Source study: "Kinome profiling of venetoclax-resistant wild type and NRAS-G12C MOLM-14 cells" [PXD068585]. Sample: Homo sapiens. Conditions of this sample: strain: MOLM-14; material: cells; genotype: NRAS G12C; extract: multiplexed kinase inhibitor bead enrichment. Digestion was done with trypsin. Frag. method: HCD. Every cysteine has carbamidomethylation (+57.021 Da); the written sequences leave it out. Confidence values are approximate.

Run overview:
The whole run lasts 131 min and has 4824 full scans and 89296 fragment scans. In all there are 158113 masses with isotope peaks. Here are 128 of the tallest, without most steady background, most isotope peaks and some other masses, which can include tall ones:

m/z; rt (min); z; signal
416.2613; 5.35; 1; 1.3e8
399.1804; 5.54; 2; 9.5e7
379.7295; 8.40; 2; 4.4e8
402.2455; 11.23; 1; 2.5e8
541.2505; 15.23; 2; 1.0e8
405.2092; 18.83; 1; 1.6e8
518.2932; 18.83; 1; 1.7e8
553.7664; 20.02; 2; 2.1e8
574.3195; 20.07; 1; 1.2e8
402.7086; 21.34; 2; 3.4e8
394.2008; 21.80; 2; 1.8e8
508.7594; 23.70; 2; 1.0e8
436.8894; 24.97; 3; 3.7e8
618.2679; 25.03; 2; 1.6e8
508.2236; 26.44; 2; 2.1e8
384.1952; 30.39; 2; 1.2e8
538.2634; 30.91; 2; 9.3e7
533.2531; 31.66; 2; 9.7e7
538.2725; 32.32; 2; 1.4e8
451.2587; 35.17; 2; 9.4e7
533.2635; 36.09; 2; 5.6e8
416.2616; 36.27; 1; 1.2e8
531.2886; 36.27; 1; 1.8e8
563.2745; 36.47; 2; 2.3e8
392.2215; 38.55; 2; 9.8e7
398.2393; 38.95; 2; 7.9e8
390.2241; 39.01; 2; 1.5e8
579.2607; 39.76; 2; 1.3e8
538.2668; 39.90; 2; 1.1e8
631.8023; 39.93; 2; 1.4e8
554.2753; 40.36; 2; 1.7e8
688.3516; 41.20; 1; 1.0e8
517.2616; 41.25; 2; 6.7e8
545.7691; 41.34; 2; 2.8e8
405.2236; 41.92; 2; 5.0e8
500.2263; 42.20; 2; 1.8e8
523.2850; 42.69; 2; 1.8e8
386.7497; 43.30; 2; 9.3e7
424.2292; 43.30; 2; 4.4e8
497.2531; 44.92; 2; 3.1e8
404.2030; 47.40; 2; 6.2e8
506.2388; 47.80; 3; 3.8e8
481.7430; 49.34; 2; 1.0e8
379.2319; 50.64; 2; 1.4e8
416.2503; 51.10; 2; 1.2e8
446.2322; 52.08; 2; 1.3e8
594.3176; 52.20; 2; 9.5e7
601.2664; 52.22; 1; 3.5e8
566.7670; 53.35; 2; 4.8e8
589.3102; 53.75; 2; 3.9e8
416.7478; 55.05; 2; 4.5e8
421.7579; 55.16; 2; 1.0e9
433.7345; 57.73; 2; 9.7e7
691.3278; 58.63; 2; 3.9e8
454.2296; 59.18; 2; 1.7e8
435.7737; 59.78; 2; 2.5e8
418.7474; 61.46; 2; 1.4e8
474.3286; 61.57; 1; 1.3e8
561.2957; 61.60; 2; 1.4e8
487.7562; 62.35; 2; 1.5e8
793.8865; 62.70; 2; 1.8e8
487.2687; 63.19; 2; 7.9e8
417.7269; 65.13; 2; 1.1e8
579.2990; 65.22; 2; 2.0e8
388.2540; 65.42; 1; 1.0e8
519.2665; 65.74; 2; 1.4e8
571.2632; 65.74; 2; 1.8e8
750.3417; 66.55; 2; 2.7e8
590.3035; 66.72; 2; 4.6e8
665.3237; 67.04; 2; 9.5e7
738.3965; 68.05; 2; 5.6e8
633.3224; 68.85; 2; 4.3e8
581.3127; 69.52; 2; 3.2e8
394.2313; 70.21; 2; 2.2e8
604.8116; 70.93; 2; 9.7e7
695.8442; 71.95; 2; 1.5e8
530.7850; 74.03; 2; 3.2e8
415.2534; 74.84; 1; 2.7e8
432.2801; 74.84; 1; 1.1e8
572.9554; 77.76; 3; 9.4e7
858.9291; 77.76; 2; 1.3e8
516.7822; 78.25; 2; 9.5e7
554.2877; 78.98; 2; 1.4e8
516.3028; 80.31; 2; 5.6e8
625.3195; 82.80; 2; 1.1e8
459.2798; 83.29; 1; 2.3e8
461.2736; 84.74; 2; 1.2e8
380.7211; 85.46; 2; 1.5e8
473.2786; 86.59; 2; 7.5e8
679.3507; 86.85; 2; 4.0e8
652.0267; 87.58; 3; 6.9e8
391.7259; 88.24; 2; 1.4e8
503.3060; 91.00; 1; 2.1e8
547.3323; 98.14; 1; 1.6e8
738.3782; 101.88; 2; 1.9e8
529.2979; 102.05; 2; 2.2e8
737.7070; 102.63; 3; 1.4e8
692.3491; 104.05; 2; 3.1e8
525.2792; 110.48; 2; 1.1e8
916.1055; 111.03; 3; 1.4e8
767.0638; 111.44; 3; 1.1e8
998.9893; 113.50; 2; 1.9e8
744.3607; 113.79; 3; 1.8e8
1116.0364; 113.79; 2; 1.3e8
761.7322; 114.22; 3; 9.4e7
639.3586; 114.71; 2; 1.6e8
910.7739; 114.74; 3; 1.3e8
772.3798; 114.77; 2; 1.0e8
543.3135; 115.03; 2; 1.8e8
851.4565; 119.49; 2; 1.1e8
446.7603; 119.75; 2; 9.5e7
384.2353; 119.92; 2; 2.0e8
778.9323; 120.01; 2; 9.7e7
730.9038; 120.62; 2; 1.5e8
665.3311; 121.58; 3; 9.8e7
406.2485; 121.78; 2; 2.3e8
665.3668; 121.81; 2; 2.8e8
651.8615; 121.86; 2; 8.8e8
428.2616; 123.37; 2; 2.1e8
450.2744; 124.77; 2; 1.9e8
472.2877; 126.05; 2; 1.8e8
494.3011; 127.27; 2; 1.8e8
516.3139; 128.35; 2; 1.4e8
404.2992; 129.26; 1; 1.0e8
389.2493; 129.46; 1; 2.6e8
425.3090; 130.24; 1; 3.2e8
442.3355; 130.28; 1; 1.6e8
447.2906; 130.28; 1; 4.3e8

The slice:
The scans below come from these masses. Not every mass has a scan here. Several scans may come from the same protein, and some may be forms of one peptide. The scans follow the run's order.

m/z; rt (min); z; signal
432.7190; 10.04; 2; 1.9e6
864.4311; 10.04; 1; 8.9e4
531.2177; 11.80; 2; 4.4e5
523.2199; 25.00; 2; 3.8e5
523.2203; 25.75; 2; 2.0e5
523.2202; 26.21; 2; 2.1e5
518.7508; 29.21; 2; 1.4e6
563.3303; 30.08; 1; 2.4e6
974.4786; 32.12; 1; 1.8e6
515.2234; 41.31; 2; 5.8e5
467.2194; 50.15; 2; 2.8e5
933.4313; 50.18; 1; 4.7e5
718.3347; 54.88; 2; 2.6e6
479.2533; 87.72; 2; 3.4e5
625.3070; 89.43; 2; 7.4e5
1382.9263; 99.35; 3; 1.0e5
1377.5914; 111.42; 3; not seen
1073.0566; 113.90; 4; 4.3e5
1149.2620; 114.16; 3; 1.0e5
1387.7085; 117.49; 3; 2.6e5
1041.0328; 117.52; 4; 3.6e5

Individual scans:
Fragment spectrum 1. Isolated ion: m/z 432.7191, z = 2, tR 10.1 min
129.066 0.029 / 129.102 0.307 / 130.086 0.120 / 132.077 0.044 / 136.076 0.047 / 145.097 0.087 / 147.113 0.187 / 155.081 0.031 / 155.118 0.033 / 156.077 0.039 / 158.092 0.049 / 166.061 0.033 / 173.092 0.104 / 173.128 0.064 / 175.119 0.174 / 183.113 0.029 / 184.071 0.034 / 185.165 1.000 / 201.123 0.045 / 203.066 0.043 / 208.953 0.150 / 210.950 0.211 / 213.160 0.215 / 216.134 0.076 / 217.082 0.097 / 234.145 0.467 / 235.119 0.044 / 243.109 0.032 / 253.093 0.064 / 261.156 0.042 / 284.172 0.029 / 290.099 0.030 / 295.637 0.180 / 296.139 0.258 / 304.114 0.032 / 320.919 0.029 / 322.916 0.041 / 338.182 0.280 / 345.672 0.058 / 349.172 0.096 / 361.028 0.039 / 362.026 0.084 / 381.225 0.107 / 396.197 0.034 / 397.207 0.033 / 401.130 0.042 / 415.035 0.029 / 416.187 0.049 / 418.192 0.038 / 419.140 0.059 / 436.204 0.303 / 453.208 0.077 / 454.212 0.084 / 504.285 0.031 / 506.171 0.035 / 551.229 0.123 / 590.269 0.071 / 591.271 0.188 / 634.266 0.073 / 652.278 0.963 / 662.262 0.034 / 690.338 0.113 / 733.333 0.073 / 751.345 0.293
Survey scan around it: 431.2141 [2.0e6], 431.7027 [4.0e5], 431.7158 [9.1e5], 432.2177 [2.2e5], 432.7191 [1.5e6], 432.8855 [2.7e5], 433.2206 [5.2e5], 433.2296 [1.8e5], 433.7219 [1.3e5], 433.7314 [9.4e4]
Candidate sequences:
1) IVTDSDSK: 99%
From: STE20-like serine/threonine-protein kinase (SLK, Q9H2G2)
Annotation: 129.102: y1-H2O, 130.086: y1-NH3, 147.113: y1, 173.128: int VT-CO, 183.113: int VT-H2O, 185.165: a2, 201.123: int VT, 203.066: int DS, 213.160: b2, 216.134: y2-H2O, 217.082: int TD, 234.145: y2, 290.099: int SDS, 304.114: int TDS, 349.172: y3, 418.192: y4-H2O, 419.140: int TDSD, 436.204: y4, 551.229: y5, 634.266: y6-H2O, 652.278: y6, 733.333: y7-H2O, 751.345: y7

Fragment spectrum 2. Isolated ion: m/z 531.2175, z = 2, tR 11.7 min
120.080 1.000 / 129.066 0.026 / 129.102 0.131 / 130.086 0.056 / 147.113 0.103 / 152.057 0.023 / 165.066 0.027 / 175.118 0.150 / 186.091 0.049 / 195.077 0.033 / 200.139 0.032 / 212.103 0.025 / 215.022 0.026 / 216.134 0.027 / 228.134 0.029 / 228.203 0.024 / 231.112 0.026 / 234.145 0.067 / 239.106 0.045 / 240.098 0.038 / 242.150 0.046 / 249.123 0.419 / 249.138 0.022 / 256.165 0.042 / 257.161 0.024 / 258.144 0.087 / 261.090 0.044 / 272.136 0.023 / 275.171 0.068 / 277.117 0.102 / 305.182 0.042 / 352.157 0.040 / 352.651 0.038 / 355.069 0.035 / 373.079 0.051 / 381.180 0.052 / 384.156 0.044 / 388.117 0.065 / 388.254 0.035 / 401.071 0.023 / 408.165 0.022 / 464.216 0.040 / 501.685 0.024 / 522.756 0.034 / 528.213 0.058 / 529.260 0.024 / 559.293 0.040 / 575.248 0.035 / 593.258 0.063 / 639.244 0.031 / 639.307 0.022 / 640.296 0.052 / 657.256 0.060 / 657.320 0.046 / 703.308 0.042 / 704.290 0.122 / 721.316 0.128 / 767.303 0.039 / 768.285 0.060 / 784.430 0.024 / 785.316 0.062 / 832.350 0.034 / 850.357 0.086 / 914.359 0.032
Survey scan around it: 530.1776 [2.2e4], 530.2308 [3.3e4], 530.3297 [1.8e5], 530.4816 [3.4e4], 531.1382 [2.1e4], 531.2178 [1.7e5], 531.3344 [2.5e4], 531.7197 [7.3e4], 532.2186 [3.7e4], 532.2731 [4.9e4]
Candidate sequences:
1) FEQEM[Oxidation]M[Oxidation]SK: 99%
From: STE20-like serine/threonine-protein kinase (SLK, Q9H2G2)
Annotation: 120.080: immonium F, 129.102: y1-H2O, 130.086: y1-NH3, 147.113: y1, 216.134: y2-H2O, 234.145: y2, 249.123: a2, 277.117: b2, 381.180: y3, 384.156: y6-H2O^2, 464.216: y4-CH4SO, 528.213: y4, 593.258: y5-CH4SO, 639.244: y5-H2O, 657.256: y5, 721.316: y6-CH4SO, 767.303: y6-H2O, 768.285: y6-NH3, 785.316: y6, 850.357: y7-CH4SO, 914.359: y7

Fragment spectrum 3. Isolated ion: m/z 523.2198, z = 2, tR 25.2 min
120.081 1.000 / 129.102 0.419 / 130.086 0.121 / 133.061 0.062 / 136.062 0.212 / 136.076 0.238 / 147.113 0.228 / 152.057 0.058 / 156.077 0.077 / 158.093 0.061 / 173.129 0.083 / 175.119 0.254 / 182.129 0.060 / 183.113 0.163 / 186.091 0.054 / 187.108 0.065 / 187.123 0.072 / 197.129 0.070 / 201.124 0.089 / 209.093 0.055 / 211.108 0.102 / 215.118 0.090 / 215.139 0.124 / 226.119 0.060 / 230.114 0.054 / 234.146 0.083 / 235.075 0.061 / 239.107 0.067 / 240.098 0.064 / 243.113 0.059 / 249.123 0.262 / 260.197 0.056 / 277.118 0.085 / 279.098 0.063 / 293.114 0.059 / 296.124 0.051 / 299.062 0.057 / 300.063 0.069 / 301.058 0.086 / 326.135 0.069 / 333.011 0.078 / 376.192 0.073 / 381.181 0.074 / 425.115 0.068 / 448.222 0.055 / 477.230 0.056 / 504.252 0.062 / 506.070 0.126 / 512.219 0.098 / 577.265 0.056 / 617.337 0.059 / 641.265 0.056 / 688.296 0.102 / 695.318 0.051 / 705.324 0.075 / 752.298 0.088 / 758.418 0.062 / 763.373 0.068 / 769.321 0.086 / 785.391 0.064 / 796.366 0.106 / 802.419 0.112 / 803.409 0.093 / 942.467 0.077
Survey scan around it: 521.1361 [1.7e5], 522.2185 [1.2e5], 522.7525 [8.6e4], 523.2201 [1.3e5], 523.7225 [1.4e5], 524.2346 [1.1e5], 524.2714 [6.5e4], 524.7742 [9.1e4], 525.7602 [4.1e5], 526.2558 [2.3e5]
Compared with scan 2, this peptide measures about 16.00 Da lighter. Shared peaks include scan 2's b2, y1, y2 and y3. Moved by the same mass: scan 2's y4 to 512.219, y5 to 641.265, y6 to 769.321.
Candidate sequences:
1) FEQEMM[Oxidation]SK: 90%
2) FEQEM[Oxidation]MSK: 10%
From: STE20-like serine/threonine-protein kinase (SLK, Q9H2G2)
Annotation (top candidate): 120.081: immonium F, 129.102: y1-H2O, 130.086: y1-NH3, 147.113: y1, 234.146: y2, 249.123: a2, 277.118: b2, 381.181: y3, 448.222: y4-CH4SO, 512.219: y4, 577.265: y5-CH4SO, 641.265: y5, 705.324: y6-CH4SO, 752.298: y6-NH3, 769.321: y6

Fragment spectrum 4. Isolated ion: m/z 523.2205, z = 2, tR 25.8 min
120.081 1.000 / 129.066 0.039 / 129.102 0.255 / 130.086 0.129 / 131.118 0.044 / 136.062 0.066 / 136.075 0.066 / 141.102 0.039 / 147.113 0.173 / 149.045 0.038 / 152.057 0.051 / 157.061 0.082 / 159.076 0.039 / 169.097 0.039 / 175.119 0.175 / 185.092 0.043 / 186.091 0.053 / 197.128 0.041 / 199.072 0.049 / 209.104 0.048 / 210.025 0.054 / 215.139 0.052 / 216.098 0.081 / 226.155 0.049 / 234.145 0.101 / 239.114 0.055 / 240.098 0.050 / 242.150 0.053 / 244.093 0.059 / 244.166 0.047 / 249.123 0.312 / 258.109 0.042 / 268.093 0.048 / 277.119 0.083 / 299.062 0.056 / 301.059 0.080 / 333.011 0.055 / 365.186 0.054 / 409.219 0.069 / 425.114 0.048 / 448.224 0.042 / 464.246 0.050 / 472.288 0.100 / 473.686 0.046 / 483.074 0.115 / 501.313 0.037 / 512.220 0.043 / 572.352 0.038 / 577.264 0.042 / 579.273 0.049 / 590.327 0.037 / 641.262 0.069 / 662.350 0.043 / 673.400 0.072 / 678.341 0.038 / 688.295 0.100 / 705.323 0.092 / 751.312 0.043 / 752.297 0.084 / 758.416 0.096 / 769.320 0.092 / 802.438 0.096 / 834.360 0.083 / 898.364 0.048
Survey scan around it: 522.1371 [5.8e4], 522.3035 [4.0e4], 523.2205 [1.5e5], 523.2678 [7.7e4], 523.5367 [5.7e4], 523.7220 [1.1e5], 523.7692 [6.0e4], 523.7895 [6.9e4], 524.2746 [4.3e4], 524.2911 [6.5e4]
Same precursor as scan 3. A modification may sit on another residue here, which would move the fragments between the two sites. Recurring here: that scan's b2, y1, y2, y4, y5 and y6.
Candidate sequences:
1) FEQEM[Oxidation]MSK: 95%
From: STE20-like serine/threonine-protein kinase (SLK, Q9H2G2)
Annotation: 120.081: immonium F, 129.102: y1-H2O, 130.086: y1-NH3, 147.113: y1, 234.145: y2, 240.098: int EQ-H2O, 249.123: a2, 258.109: int EQ, 277.119: b2, 365.186: y3, 448.224: y4-CH4SO, 512.220: y4, 577.264: y5-CH4SO, 641.262: y5, 705.323: y6-CH4SO, 751.312: y6-H2O, 752.297: y6-NH3, 769.320: y6, 834.360: y7-CH4SO, 898.364: y7

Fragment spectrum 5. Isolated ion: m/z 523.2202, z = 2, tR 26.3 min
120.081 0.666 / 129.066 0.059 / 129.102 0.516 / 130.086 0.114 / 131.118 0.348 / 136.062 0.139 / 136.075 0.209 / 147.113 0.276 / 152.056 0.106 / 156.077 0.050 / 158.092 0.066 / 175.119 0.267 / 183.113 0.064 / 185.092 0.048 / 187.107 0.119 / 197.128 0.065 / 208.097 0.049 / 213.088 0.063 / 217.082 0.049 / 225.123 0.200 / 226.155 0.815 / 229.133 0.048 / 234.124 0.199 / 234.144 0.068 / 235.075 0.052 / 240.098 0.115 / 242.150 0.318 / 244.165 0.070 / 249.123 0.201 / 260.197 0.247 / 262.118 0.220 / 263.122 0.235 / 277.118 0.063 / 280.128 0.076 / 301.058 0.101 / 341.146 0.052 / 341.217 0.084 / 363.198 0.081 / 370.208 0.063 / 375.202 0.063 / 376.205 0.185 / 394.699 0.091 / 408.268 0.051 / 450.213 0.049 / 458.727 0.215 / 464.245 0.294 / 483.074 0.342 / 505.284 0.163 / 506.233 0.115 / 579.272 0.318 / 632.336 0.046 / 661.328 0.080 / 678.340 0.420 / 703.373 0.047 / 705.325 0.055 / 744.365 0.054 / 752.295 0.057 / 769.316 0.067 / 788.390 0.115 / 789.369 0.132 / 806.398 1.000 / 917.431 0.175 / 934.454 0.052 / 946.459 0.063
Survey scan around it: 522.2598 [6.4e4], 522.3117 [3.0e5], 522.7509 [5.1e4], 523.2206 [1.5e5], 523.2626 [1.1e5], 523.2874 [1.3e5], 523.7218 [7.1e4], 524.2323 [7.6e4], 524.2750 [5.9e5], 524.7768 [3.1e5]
Same precursor as scan 4. Shared peaks include that scan's b2, y1, y2 and y6.
Candidate sequences:
1) FEQEM[Oxidation]MSK: 50%
2) FEQEMM[Oxidation]SK: 40%
From: STE20-like serine/threonine-protein kinase (SLK, Q9H2G2)
Annotation (top candidate): 120.081: immonium F, 129.102: y1-H2O, 130.086: y1-NH3, 147.113: y1, 234.144: y2, 249.123: a2, 277.118: b2, 705.325: y6-CH4SO, 752.295: y6-NH3, 769.316: y6

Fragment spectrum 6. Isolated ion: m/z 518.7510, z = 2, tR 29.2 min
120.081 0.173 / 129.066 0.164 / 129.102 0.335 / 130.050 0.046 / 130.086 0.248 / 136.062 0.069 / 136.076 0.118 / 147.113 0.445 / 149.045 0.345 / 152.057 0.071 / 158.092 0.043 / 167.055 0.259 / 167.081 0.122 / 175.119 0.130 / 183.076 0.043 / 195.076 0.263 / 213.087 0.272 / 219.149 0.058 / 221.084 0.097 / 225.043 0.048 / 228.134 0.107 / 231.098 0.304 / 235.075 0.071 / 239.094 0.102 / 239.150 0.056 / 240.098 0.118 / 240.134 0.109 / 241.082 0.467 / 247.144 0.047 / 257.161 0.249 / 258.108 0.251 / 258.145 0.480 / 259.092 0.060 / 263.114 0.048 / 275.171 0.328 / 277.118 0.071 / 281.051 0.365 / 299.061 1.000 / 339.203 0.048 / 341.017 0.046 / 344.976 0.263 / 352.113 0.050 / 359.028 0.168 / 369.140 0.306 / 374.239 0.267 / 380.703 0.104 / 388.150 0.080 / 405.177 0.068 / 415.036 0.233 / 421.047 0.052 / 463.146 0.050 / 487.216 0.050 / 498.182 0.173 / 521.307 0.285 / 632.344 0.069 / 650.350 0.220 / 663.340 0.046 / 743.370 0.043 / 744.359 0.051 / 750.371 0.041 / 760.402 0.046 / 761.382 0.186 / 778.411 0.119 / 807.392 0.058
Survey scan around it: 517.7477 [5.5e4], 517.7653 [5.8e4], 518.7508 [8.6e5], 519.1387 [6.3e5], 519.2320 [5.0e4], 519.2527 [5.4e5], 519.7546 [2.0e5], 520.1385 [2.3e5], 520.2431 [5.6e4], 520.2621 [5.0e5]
Candidate sequences:
1) EEQEFVQK: 99%
From: STE20-like serine/threonine-protein kinase (SLK, Q9H2G2) (or a close relative)
Annotation: 120.081: immonium F, 129.102: y1-H2O, 130.086: y1-NH3, 147.113: y1, 231.098: a2, 241.082: b2-H2O, 257.161: y2-H2O, 258.145: y2-NH3, 259.092: b2, 275.171: y2, 369.140: b3-H2O, 374.239: y3, 380.703: y6-H2O^2, 405.177: int QEF, 498.182: b4-H2O, 521.307: y4, 632.344: y5-H2O, 650.350: y5, 760.402: y6-H2O, 761.382: y6-NH3, 778.411: y6

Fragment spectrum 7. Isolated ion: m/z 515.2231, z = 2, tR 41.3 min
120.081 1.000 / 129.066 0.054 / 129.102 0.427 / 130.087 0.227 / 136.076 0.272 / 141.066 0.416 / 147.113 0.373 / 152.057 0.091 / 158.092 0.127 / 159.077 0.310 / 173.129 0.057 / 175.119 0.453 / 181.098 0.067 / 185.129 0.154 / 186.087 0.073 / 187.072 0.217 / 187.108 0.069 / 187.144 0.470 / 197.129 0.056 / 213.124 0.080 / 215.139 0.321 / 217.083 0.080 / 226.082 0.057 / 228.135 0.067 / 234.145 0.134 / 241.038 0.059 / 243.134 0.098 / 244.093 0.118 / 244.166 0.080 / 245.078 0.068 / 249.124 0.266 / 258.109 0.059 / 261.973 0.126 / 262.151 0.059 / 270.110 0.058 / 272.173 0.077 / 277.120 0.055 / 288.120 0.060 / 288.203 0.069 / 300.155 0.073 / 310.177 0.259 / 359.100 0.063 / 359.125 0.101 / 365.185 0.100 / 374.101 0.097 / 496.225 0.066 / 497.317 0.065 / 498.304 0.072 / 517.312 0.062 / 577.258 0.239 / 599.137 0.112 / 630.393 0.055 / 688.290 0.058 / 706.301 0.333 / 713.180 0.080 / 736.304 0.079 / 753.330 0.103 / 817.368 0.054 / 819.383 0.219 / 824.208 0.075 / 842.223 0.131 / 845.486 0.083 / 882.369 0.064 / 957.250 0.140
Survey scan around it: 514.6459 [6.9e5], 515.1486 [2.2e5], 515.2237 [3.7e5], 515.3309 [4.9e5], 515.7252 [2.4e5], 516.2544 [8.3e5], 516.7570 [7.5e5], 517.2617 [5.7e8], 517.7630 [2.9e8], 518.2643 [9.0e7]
Relative to scan 3, the neutral mass is about 15.99 Da lighter. Recurring here: that scan's b2, y1 and y2. Moved by the same mass: that scan's y3 to 365.185, y4 to 496.225, y6 to 753.330.
Candidate sequences:
1) FEQEMMSK: 99%
From: STE20-like serine/threonine-protein kinase (SLK, Q9H2G2)
Annotation: 120.081: immonium F, 129.102: y1-H2O, 130.087: y1-NH3, 147.113: y1, 234.145: y2, 249.124: a2, 277.120: b2, 365.185: y3, 496.225: y4, 736.304: y6-NH3, 753.330: y6, 882.369: y7

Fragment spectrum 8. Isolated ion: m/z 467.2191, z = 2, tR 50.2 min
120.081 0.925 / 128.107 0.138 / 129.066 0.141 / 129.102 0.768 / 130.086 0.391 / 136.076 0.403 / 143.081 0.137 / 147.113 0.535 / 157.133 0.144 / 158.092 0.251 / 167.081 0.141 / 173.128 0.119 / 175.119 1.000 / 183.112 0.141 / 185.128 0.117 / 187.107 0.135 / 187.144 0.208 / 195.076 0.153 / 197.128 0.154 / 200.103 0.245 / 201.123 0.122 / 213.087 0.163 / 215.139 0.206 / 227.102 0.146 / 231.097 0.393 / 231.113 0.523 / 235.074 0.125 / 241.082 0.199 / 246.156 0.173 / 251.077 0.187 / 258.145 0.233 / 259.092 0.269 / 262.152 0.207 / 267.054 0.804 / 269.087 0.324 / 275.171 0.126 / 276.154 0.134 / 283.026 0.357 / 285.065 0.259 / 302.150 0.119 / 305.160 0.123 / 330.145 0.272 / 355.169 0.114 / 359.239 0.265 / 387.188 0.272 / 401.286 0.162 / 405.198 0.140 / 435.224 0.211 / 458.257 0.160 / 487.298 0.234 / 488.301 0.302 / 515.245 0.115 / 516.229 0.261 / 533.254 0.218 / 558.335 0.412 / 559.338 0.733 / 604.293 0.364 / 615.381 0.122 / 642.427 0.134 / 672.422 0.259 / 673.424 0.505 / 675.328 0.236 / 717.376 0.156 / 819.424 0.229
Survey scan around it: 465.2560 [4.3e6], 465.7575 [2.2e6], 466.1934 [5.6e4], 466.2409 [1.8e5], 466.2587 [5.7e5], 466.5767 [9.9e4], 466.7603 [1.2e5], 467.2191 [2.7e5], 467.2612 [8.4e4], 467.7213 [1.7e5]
Candidate sequences:
1) [Gln->pyro-Glu]-QFAAQEEK: 99%
From: STE20-like serine/threonine-protein kinase (SLK, Q9H2G2)
Annotation: 120.081: immonium F, 129.102: y1-H2O, 130.086: y1-NH3, 147.113: y1, 231.113: a2, 258.145: y2-H2O, 276.154: y2, 302.150: a3, 330.145: b3, 387.188: y3-H2O, 405.198: y3, 515.245: y4-H2O, 516.229: y4-NH3, 533.254: y4, 604.293: y5, 675.328: y6

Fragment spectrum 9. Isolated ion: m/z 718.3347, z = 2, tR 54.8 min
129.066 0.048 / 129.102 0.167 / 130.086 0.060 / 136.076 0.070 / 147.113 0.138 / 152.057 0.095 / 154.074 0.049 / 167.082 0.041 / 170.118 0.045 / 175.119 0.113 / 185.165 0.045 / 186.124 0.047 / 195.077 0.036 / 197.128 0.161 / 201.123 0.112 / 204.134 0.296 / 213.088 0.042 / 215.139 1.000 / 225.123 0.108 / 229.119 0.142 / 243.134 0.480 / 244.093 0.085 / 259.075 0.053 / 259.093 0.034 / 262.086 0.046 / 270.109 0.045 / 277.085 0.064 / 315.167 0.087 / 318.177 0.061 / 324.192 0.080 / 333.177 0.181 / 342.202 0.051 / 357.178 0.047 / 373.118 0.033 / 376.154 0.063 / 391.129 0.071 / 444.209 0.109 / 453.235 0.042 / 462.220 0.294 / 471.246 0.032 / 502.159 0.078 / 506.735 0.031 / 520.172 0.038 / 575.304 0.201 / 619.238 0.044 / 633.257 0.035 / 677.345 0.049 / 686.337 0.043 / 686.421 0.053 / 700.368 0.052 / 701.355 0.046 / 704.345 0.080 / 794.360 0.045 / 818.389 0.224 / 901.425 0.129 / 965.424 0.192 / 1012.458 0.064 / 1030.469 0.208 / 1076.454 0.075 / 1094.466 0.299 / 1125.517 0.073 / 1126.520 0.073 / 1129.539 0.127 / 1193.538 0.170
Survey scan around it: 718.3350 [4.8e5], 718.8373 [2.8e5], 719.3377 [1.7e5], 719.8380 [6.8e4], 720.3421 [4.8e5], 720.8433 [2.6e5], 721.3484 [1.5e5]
Candidate sequences:
1) EIVEM[Oxidation]NEIEEGK: 99%
From: STE20-like serine/threonine-protein kinase (SLK, Q9H2G2)
Annotation: 129.102: y1-H2O, 130.086: y1-NH3, 147.113: y1, 186.124: y2-H2O, 201.123: int VE-CO, 204.134: y2, 215.139: a2, 225.123: b2-H2O, 229.119: int VE, 243.134: b2, 244.093: int NE, 259.075: int EM[Oxidation]-H2O, 259.093: int EE, 262.086: int M[Oxidation]N, 277.085: int EM[Oxidation], 315.167: y3-H2O, 324.192: b3-H2O, 333.177: y3, 342.202: b3, 357.178: int NEI, 373.118: int EM[Oxidation]N-H2O, 376.154: int VEM[Oxidation], 391.129: int EM[Oxidation]N, 444.209: y4-H2O, 453.235: b4-H2O, 462.220: y4, 471.246: b4, 520.172: int EM[Oxidation]NE, 575.304: y5, 686.337: y6-H2O, 704.345: y6, 818.389: y7, 901.425: y8-CH4SO, 965.424: y8, 1030.469: y9-CH4SO, 1076.454: y9-H2O, 1094.466: y9, 1129.539: y10-CH4SO, 1193.538: y10

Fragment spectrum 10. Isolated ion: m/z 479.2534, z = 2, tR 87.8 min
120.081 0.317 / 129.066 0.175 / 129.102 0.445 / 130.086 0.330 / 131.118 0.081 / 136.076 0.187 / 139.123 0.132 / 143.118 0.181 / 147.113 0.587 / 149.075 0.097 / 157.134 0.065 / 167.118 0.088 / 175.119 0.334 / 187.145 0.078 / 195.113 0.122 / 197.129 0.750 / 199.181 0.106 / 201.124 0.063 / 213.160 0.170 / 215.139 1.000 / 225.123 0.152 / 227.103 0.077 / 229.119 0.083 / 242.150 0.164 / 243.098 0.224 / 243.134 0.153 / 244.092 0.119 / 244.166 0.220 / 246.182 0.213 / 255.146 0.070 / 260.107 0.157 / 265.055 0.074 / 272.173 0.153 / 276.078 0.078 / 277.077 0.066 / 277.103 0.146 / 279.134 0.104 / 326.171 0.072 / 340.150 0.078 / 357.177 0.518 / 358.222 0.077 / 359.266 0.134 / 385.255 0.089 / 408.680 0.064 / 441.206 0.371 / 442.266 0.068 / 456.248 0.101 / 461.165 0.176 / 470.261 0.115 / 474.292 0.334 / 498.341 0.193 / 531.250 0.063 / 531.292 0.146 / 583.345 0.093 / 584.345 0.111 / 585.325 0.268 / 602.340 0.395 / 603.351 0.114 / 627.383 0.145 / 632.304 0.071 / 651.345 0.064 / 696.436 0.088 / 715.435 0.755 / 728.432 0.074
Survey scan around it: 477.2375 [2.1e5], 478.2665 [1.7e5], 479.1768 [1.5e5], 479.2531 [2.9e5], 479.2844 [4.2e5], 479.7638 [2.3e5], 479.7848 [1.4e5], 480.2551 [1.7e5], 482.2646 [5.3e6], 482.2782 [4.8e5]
Candidate sequences: unknown

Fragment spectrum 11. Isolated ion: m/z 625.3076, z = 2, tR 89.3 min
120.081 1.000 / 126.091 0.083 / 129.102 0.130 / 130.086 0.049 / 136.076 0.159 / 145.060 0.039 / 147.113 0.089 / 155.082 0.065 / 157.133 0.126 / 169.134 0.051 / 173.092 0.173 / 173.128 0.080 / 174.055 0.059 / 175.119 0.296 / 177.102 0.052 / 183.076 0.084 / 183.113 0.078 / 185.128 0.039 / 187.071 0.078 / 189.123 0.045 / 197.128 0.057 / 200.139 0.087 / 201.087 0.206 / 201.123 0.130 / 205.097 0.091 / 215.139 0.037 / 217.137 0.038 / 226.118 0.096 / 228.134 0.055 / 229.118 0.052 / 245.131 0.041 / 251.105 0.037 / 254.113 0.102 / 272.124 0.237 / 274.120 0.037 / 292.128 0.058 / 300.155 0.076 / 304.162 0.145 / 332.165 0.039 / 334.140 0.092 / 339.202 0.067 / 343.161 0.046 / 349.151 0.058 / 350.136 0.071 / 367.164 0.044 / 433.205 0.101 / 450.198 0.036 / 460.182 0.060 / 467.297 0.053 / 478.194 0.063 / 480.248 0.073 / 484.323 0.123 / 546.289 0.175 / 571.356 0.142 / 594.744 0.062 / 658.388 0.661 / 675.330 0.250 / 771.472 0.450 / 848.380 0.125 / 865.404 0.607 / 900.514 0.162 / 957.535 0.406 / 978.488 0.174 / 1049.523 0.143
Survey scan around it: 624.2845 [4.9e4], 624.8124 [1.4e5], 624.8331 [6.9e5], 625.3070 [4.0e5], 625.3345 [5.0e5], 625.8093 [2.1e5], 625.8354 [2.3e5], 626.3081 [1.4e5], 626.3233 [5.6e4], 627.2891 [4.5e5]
Candidate sequences:
1) EAAIW[Trp->Kynurenin]ELEER: 90%
From: STE20-like serine/threonine-protein kinase (SLK, Q9H2G2)
Annotation: 173.092: a2, 175.119: y1, 183.076: b2-H2O, 201.087: b2, 254.113: b3-H2O, 272.124: b3, 304.162: y2, 433.205: y3, 546.289: y4, 675.330: y5, 848.380: y6-NH3, 865.404: y6, 978.488: y7, 1049.523: y8

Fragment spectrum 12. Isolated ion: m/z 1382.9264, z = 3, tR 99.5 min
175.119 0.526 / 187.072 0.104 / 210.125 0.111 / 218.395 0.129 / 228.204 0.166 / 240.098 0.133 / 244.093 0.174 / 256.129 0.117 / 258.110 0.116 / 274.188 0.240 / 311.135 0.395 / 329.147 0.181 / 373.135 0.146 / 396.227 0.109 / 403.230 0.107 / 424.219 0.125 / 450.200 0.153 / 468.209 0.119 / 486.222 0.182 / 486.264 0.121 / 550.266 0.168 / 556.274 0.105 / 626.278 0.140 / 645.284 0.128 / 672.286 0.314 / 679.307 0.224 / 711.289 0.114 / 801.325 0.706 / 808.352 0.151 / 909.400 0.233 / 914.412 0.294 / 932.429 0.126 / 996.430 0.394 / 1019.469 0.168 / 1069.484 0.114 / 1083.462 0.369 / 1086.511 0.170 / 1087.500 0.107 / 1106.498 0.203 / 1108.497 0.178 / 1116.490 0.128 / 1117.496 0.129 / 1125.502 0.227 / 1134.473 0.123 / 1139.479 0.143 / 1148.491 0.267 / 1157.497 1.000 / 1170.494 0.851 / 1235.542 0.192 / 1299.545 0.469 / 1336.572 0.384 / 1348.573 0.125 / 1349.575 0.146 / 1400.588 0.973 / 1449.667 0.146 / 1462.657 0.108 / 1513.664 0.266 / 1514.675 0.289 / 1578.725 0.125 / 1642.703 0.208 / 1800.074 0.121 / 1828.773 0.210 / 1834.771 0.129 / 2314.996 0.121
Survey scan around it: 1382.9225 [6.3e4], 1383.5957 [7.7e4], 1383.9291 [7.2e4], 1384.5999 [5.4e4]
Candidate sequences:
1) EQAINSSENIM[Oxidation]DINEEPGTTEGEEITESSSTEEM[Oxidation]EVR: 99%
From: STE20-like serine/threonine-protein kinase (SLK, Q9H2G2)
Annotation: 175.119: y1, 187.072: int EG, 240.098: b2-H2O, 244.093: int EN, 256.129: int PGT, 258.110: b2, 274.188: y2, 311.135: b3-H2O, 329.147: b3, 373.135: int NEE, 403.230: y3, 424.219: b4-H2O, 486.222: int INEE, 486.264: y4-CH4SO, 550.266: y4, 556.274: b5, 626.278: b6-NH3, 679.307: y5, 808.352: y6, 909.400: y7, 932.429: y8-CH4SO, 996.430: y8, 1019.469: y9-CH4SO, 1069.484: b10-NH3, 1083.462: y9, 1086.511: b10, 1106.498: y10-CH4SO, 1125.502: y21-CH4SO^2, 1148.491: y21-H2O^2, 1157.497: y21^2, 1170.494: y10, 1235.542: y11-CH4SO, 1299.545: y11, 1348.573: b12, 1349.575: b12+i, 1400.588: y12, 1449.667: y13-CH4SO, 1513.664: y13, 1514.675: y13+i, 1578.725: y14-CH4SO, 1642.703: y14, 1828.773: y16

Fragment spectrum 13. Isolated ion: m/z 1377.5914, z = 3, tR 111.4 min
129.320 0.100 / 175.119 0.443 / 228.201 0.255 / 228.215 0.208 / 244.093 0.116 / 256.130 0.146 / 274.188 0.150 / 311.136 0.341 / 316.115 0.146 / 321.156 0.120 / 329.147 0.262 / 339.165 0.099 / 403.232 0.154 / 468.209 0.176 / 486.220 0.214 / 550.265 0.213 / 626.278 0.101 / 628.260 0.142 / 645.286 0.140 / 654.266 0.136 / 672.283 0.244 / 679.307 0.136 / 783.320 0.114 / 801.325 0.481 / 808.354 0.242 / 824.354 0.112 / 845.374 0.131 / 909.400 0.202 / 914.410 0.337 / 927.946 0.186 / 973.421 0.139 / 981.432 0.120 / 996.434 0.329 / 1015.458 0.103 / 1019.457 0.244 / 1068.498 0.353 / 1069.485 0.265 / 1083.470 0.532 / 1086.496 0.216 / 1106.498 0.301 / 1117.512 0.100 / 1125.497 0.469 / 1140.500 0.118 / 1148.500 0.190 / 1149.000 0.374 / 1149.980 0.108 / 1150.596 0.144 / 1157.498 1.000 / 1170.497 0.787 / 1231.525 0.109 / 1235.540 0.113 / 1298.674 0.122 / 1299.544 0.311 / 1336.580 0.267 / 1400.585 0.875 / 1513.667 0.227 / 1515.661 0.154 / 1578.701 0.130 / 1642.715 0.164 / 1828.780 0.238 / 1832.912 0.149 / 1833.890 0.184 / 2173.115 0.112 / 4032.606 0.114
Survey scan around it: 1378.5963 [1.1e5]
Relative to scan 12, this peptide measures about 16.01 Da lighter. Shared peaks include that scan's y9, y10, y11, y12, y13, y14, y16 and y21^2.
Candidate sequences:
1) EQAINSSENIMDINEEPGTTEGEEITESSSTEEM[Oxidation]EVR: 99%
From: STE20-like serine/threonine-protein kinase (SLK, Q9H2G2)
Annotation: 175.119: y1, 244.093: int EN, 256.130: int PGT, 274.188: y2, 311.136: b3-H2O, 316.115: int EGE, 329.147: b3, 403.232: y3, 486.220: int INEE, 550.265: y4, 626.278: b6-NH3, 679.307: y5, 808.354: y6, 909.400: y7, 973.421: b9, 996.434: y8, 1068.498: b10-H2O, 1069.485: b10-NH3, 1083.470: y9, 1086.496: b10, 1106.498: y10-CH4SO, 1125.497: y21-CH4SO^2, 1148.500: y21-H2O^2, 1149.000: y21-H2O^2+i, 1157.498: y21^2, 1170.497: y10, 1235.540: y11-CH4SO, 1299.544: y11, 1336.580: y12-CH4SO, 1400.585: y12, 1513.667: y13, 1642.715: y14, 1828.780: y16

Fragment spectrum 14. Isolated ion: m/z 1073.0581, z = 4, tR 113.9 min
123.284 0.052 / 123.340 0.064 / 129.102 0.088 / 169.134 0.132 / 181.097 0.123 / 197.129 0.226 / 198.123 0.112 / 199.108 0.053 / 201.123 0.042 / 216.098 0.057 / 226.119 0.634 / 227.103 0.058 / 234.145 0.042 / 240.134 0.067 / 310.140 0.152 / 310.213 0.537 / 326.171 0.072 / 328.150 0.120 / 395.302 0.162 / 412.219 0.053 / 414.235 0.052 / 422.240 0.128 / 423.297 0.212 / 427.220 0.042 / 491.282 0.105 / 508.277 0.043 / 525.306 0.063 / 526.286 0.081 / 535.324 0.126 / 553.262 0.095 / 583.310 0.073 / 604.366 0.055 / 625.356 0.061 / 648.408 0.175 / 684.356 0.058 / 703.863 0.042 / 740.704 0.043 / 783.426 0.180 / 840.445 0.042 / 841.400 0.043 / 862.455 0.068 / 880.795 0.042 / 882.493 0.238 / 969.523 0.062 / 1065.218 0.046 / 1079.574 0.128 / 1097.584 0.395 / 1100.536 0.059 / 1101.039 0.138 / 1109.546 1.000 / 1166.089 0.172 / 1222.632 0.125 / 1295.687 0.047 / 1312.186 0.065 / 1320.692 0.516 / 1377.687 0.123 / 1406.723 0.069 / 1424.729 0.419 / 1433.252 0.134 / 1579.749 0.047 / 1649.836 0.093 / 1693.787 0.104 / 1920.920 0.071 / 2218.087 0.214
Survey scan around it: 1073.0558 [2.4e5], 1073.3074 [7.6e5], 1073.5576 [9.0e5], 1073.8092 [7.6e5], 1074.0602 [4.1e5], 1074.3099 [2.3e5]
Candidate sequences:
1) KEPEVTVVSQPTEPQPVLIPSININSDSGENKEEIGSLSK: 99%
From: STE20-like serine/threonine-protein kinase (SLK, Q9H2G2)
Annotation: 129.102: y1-H2O, 169.134: int PV-CO, 181.097: int PT-H2O, 197.129: int PV, 198.123: int QP-CO, 199.108: int PT, 201.123: int VT, 216.098: int SQ, 226.119: int QP, 227.103: int EP, 234.145: y2, 240.134: b2-H2O, 310.140: int PTE-H2O, 310.213: int PVL, 326.171: int PEV, 328.150: int PTE, 412.219: int VSQP, 414.235: int VVSQ, 422.240: int PQPV, 423.297: int PVLI, 427.220: int PEVT, 491.282: y5, 525.306: int PSINI, 526.286: int PEVTV, 535.324: int PQPVL, 553.262: int PTEPQ, 583.310: b5, 604.366: y6, 625.356: int PEVTVV, 648.408: int PQPVLI, 684.356: b6, 703.863: b13-H2O^2, 783.426: b7, 862.455: y8, 880.795: y25^3, 882.493: b8, 969.523: b9, 1079.574: b10-H2O, 1097.584: b10, 1100.536: y21-H2O^2, 1101.039: y21-NH3^2, 1109.546: y21^2, 1166.089: y22^2, 1222.632: y23^2, 1295.687: b12, 1312.186: y25-NH3^2, 1320.692: y25^2, 1377.687: y13, 1406.723: b13-H2O, 1424.729: b13, 1433.252: y27^2, 1579.749: y15, 1649.836: b15, 1693.787: y16, 1920.920: y18, 2218.087: y21

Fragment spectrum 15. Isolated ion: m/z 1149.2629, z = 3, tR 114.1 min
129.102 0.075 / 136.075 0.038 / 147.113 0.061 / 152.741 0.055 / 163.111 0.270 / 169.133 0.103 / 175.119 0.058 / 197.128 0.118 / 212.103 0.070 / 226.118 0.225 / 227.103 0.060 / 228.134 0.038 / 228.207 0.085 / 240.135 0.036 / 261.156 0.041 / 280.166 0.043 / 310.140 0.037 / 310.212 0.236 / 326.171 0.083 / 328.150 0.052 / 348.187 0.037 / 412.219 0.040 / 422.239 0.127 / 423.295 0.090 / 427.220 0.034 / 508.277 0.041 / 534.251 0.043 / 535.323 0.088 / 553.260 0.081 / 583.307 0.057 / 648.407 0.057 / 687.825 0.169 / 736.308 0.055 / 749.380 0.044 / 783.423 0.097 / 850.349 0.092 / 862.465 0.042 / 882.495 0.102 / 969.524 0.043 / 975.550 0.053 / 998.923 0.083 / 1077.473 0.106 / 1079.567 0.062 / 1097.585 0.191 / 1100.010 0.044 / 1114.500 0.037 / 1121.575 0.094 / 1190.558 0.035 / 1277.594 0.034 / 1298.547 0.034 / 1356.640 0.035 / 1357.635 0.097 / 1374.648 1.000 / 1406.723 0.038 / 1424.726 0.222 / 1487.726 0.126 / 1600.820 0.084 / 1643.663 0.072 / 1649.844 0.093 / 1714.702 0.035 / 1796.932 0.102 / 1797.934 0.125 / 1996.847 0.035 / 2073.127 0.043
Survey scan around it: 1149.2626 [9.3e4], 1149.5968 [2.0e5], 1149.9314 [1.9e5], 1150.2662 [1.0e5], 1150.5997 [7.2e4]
Relative to scan 14, the neutral mass is about 843.44 Da lighter. Recurring here: scan 14's b5, b7, b8, b9, b10, b13 and b15. Moved by the same mass: that scan's y13 to 534.251 (y5 here), y15 to 736.308 (y7 here), y16 to 850.349 (y8 here), y18 to 1077.473 (y10 here), y21 to 1374.648 (y13 here).
Candidate sequences:
1) KEPEVTVVSQPTEPQPVLIPSININSDSGENK: 99%
From: STE20-like serine/threonine-protein kinase (SLK, Q9H2G2)
Annotation: 129.102: y1-H2O, 147.113: y1, 169.133: int PV-CO, 197.128: int PV, 226.118: int QP, 227.103: int EP, 228.134: int IN, 240.135: b2-H2O, 261.156: y2, 310.140: int PTE-H2O, 310.212: int PVL, 326.171: int PEV, 328.150: int PTE, 412.219: int VSQP, 422.239: int PQPV, 423.295: int PVLI, 427.220: int PEVT, 534.251: y5, 535.323: int PQPVL, 553.260: int PTEPQ, 583.307: b5, 648.407: int PQPVLI, 687.825: y13^2, 736.308: y7, 783.423: b7, 850.349: y8, 882.495: b8, 969.524: b9, 1077.473: y10, 1079.567: b10-H2O, 1097.585: b10, 1190.558: y11, 1277.594: y12, 1356.640: y13-H2O, 1357.635: y13-NH3, 1374.648: y13, 1406.723: b13-H2O, 1424.726: b13, 1487.726: y14, 1600.820: y15, 1649.844: b15, 1796.932: y17, 1797.934: y17+i

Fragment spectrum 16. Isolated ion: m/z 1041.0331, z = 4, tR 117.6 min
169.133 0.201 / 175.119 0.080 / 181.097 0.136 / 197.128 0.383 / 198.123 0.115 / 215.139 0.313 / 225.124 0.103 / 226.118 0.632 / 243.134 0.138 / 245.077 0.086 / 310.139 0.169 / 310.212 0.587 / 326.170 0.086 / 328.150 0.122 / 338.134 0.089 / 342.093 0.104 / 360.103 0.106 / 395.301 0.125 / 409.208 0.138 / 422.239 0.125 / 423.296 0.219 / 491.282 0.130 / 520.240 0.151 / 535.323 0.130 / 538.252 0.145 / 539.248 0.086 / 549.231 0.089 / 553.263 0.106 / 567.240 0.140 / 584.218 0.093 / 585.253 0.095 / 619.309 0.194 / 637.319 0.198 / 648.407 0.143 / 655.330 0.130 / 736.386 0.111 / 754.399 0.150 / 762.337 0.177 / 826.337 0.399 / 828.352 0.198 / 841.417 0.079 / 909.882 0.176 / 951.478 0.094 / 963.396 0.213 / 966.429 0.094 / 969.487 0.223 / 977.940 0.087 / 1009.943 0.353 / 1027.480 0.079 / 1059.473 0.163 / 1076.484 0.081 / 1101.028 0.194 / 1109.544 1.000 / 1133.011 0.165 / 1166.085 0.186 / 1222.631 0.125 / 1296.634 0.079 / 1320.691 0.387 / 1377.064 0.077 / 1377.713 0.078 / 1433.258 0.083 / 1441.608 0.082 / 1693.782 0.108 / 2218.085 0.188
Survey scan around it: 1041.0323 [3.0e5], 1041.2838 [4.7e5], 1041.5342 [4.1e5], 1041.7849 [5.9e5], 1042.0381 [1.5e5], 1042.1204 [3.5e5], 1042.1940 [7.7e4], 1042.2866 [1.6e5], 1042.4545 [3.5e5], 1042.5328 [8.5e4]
Relative to scan 14, this peptide measures about 128.10 Da lighter. Shared peaks include that scan's y5, y16, y21, y21^2, y22^2, y23^2, y25^2 and y27^2. Shifted by that mass: scan 14's b7 to 655.330 (b6 here), b8 to 754.399 (b7 here), b10 to 969.487 (b9 here), b13 to 1296.634 (b12 here).
Candidate sequences:
1) EPEVTVVSQPTEPQPVLIPSININSDSGENKEEIGSLSK: 90%
From: STE20-like serine/threonine-protein kinase (SLK, Q9H2G2)
Annotation: 310.212: int PVL, 326.170: int PEV, 328.150: a3, 338.134: b3-H2O, 422.239: int PQPV, 423.296: int PVLI, 491.282: y5, 535.323: int PQPVL, 538.252: b5-H2O, 553.263: int PTEPQ, 637.319: b6-H2O, 648.407: int PQPVLI, 655.330: b6, 736.386: b7-H2O, 754.399: b7, 951.478: b9-H2O, 969.487: b9, 1101.028: y21-NH3^2, 1109.544: y21^2, 1166.085: y22^2, 1222.631: y23^2, 1296.634: b12, 1320.691: y25^2, 1433.258: y27^2, 1693.782: y16, 2218.085: y21

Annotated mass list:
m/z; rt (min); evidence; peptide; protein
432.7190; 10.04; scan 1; IVTDSDSK; SLK
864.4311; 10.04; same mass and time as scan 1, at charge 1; IVTDSDSK; SLK
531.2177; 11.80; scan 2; FEQEM[Oxidation]M[Oxidation]SK; SLK
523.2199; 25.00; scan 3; FEQEMM[Oxidation]SK (site uncertain); SLK
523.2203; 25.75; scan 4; FEQEM[Oxidation]MSK; SLK
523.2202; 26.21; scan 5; FEQEM[Oxidation]MSK (site uncertain); SLK
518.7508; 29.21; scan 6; EEQEFVQK; SLK (or a close relative)
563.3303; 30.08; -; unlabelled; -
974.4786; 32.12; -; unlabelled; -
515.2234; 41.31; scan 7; FEQEMMSK; SLK
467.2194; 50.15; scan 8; [Gln->pyro-Glu]-QFAAQEEK; SLK
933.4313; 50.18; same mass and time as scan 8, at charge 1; [Gln->pyro-Glu]-QFAAQEEK; SLK
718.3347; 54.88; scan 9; EIVEM[Oxidation]NEIEEGK; SLK
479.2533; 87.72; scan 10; unlabelled; -
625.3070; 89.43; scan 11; EAAIW[Trp->Kynurenin]ELEER; SLK
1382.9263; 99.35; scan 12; EQAINSSENIM[Oxidation]DINEEPGTTEGEEITESSSTEEM[Oxidation]EVR; SLK
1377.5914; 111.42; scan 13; EQAINSSENIMDINEEPGTTEGEEITESSSTEEM[Oxidation]EVR; SLK
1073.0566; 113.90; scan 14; KEPEVTVVSQPTEPQPVLIPSININSDSGENKEEIGSLSK; SLK
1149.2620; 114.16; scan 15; KEPEVTVVSQPTEPQPVLIPSININSDSGENK; SLK
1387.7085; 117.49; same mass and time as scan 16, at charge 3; EPEVTVVSQPTEPQPVLIPSININSDSGENKEEIGSLSK; SLK
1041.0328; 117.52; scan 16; EPEVTVVSQPTEPQPVLIPSININSDSGENKEEIGSLSK; SLK

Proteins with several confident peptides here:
- Scans 1, 2, 3, 4, 5, 6, 7, 8, 9, 11, 12, 13, 14, 15 and 16: 10 peptides of STE20-like serine/threonine-protein kinase (SLK, Q9H2G2). These scans cover residues 604-615, 618-654, 692-731, 812-819, 863-870, 959-966, 1005-1014 and 1107-1114 of its 1235 residues. 1 of the peptides could also come from a close relative.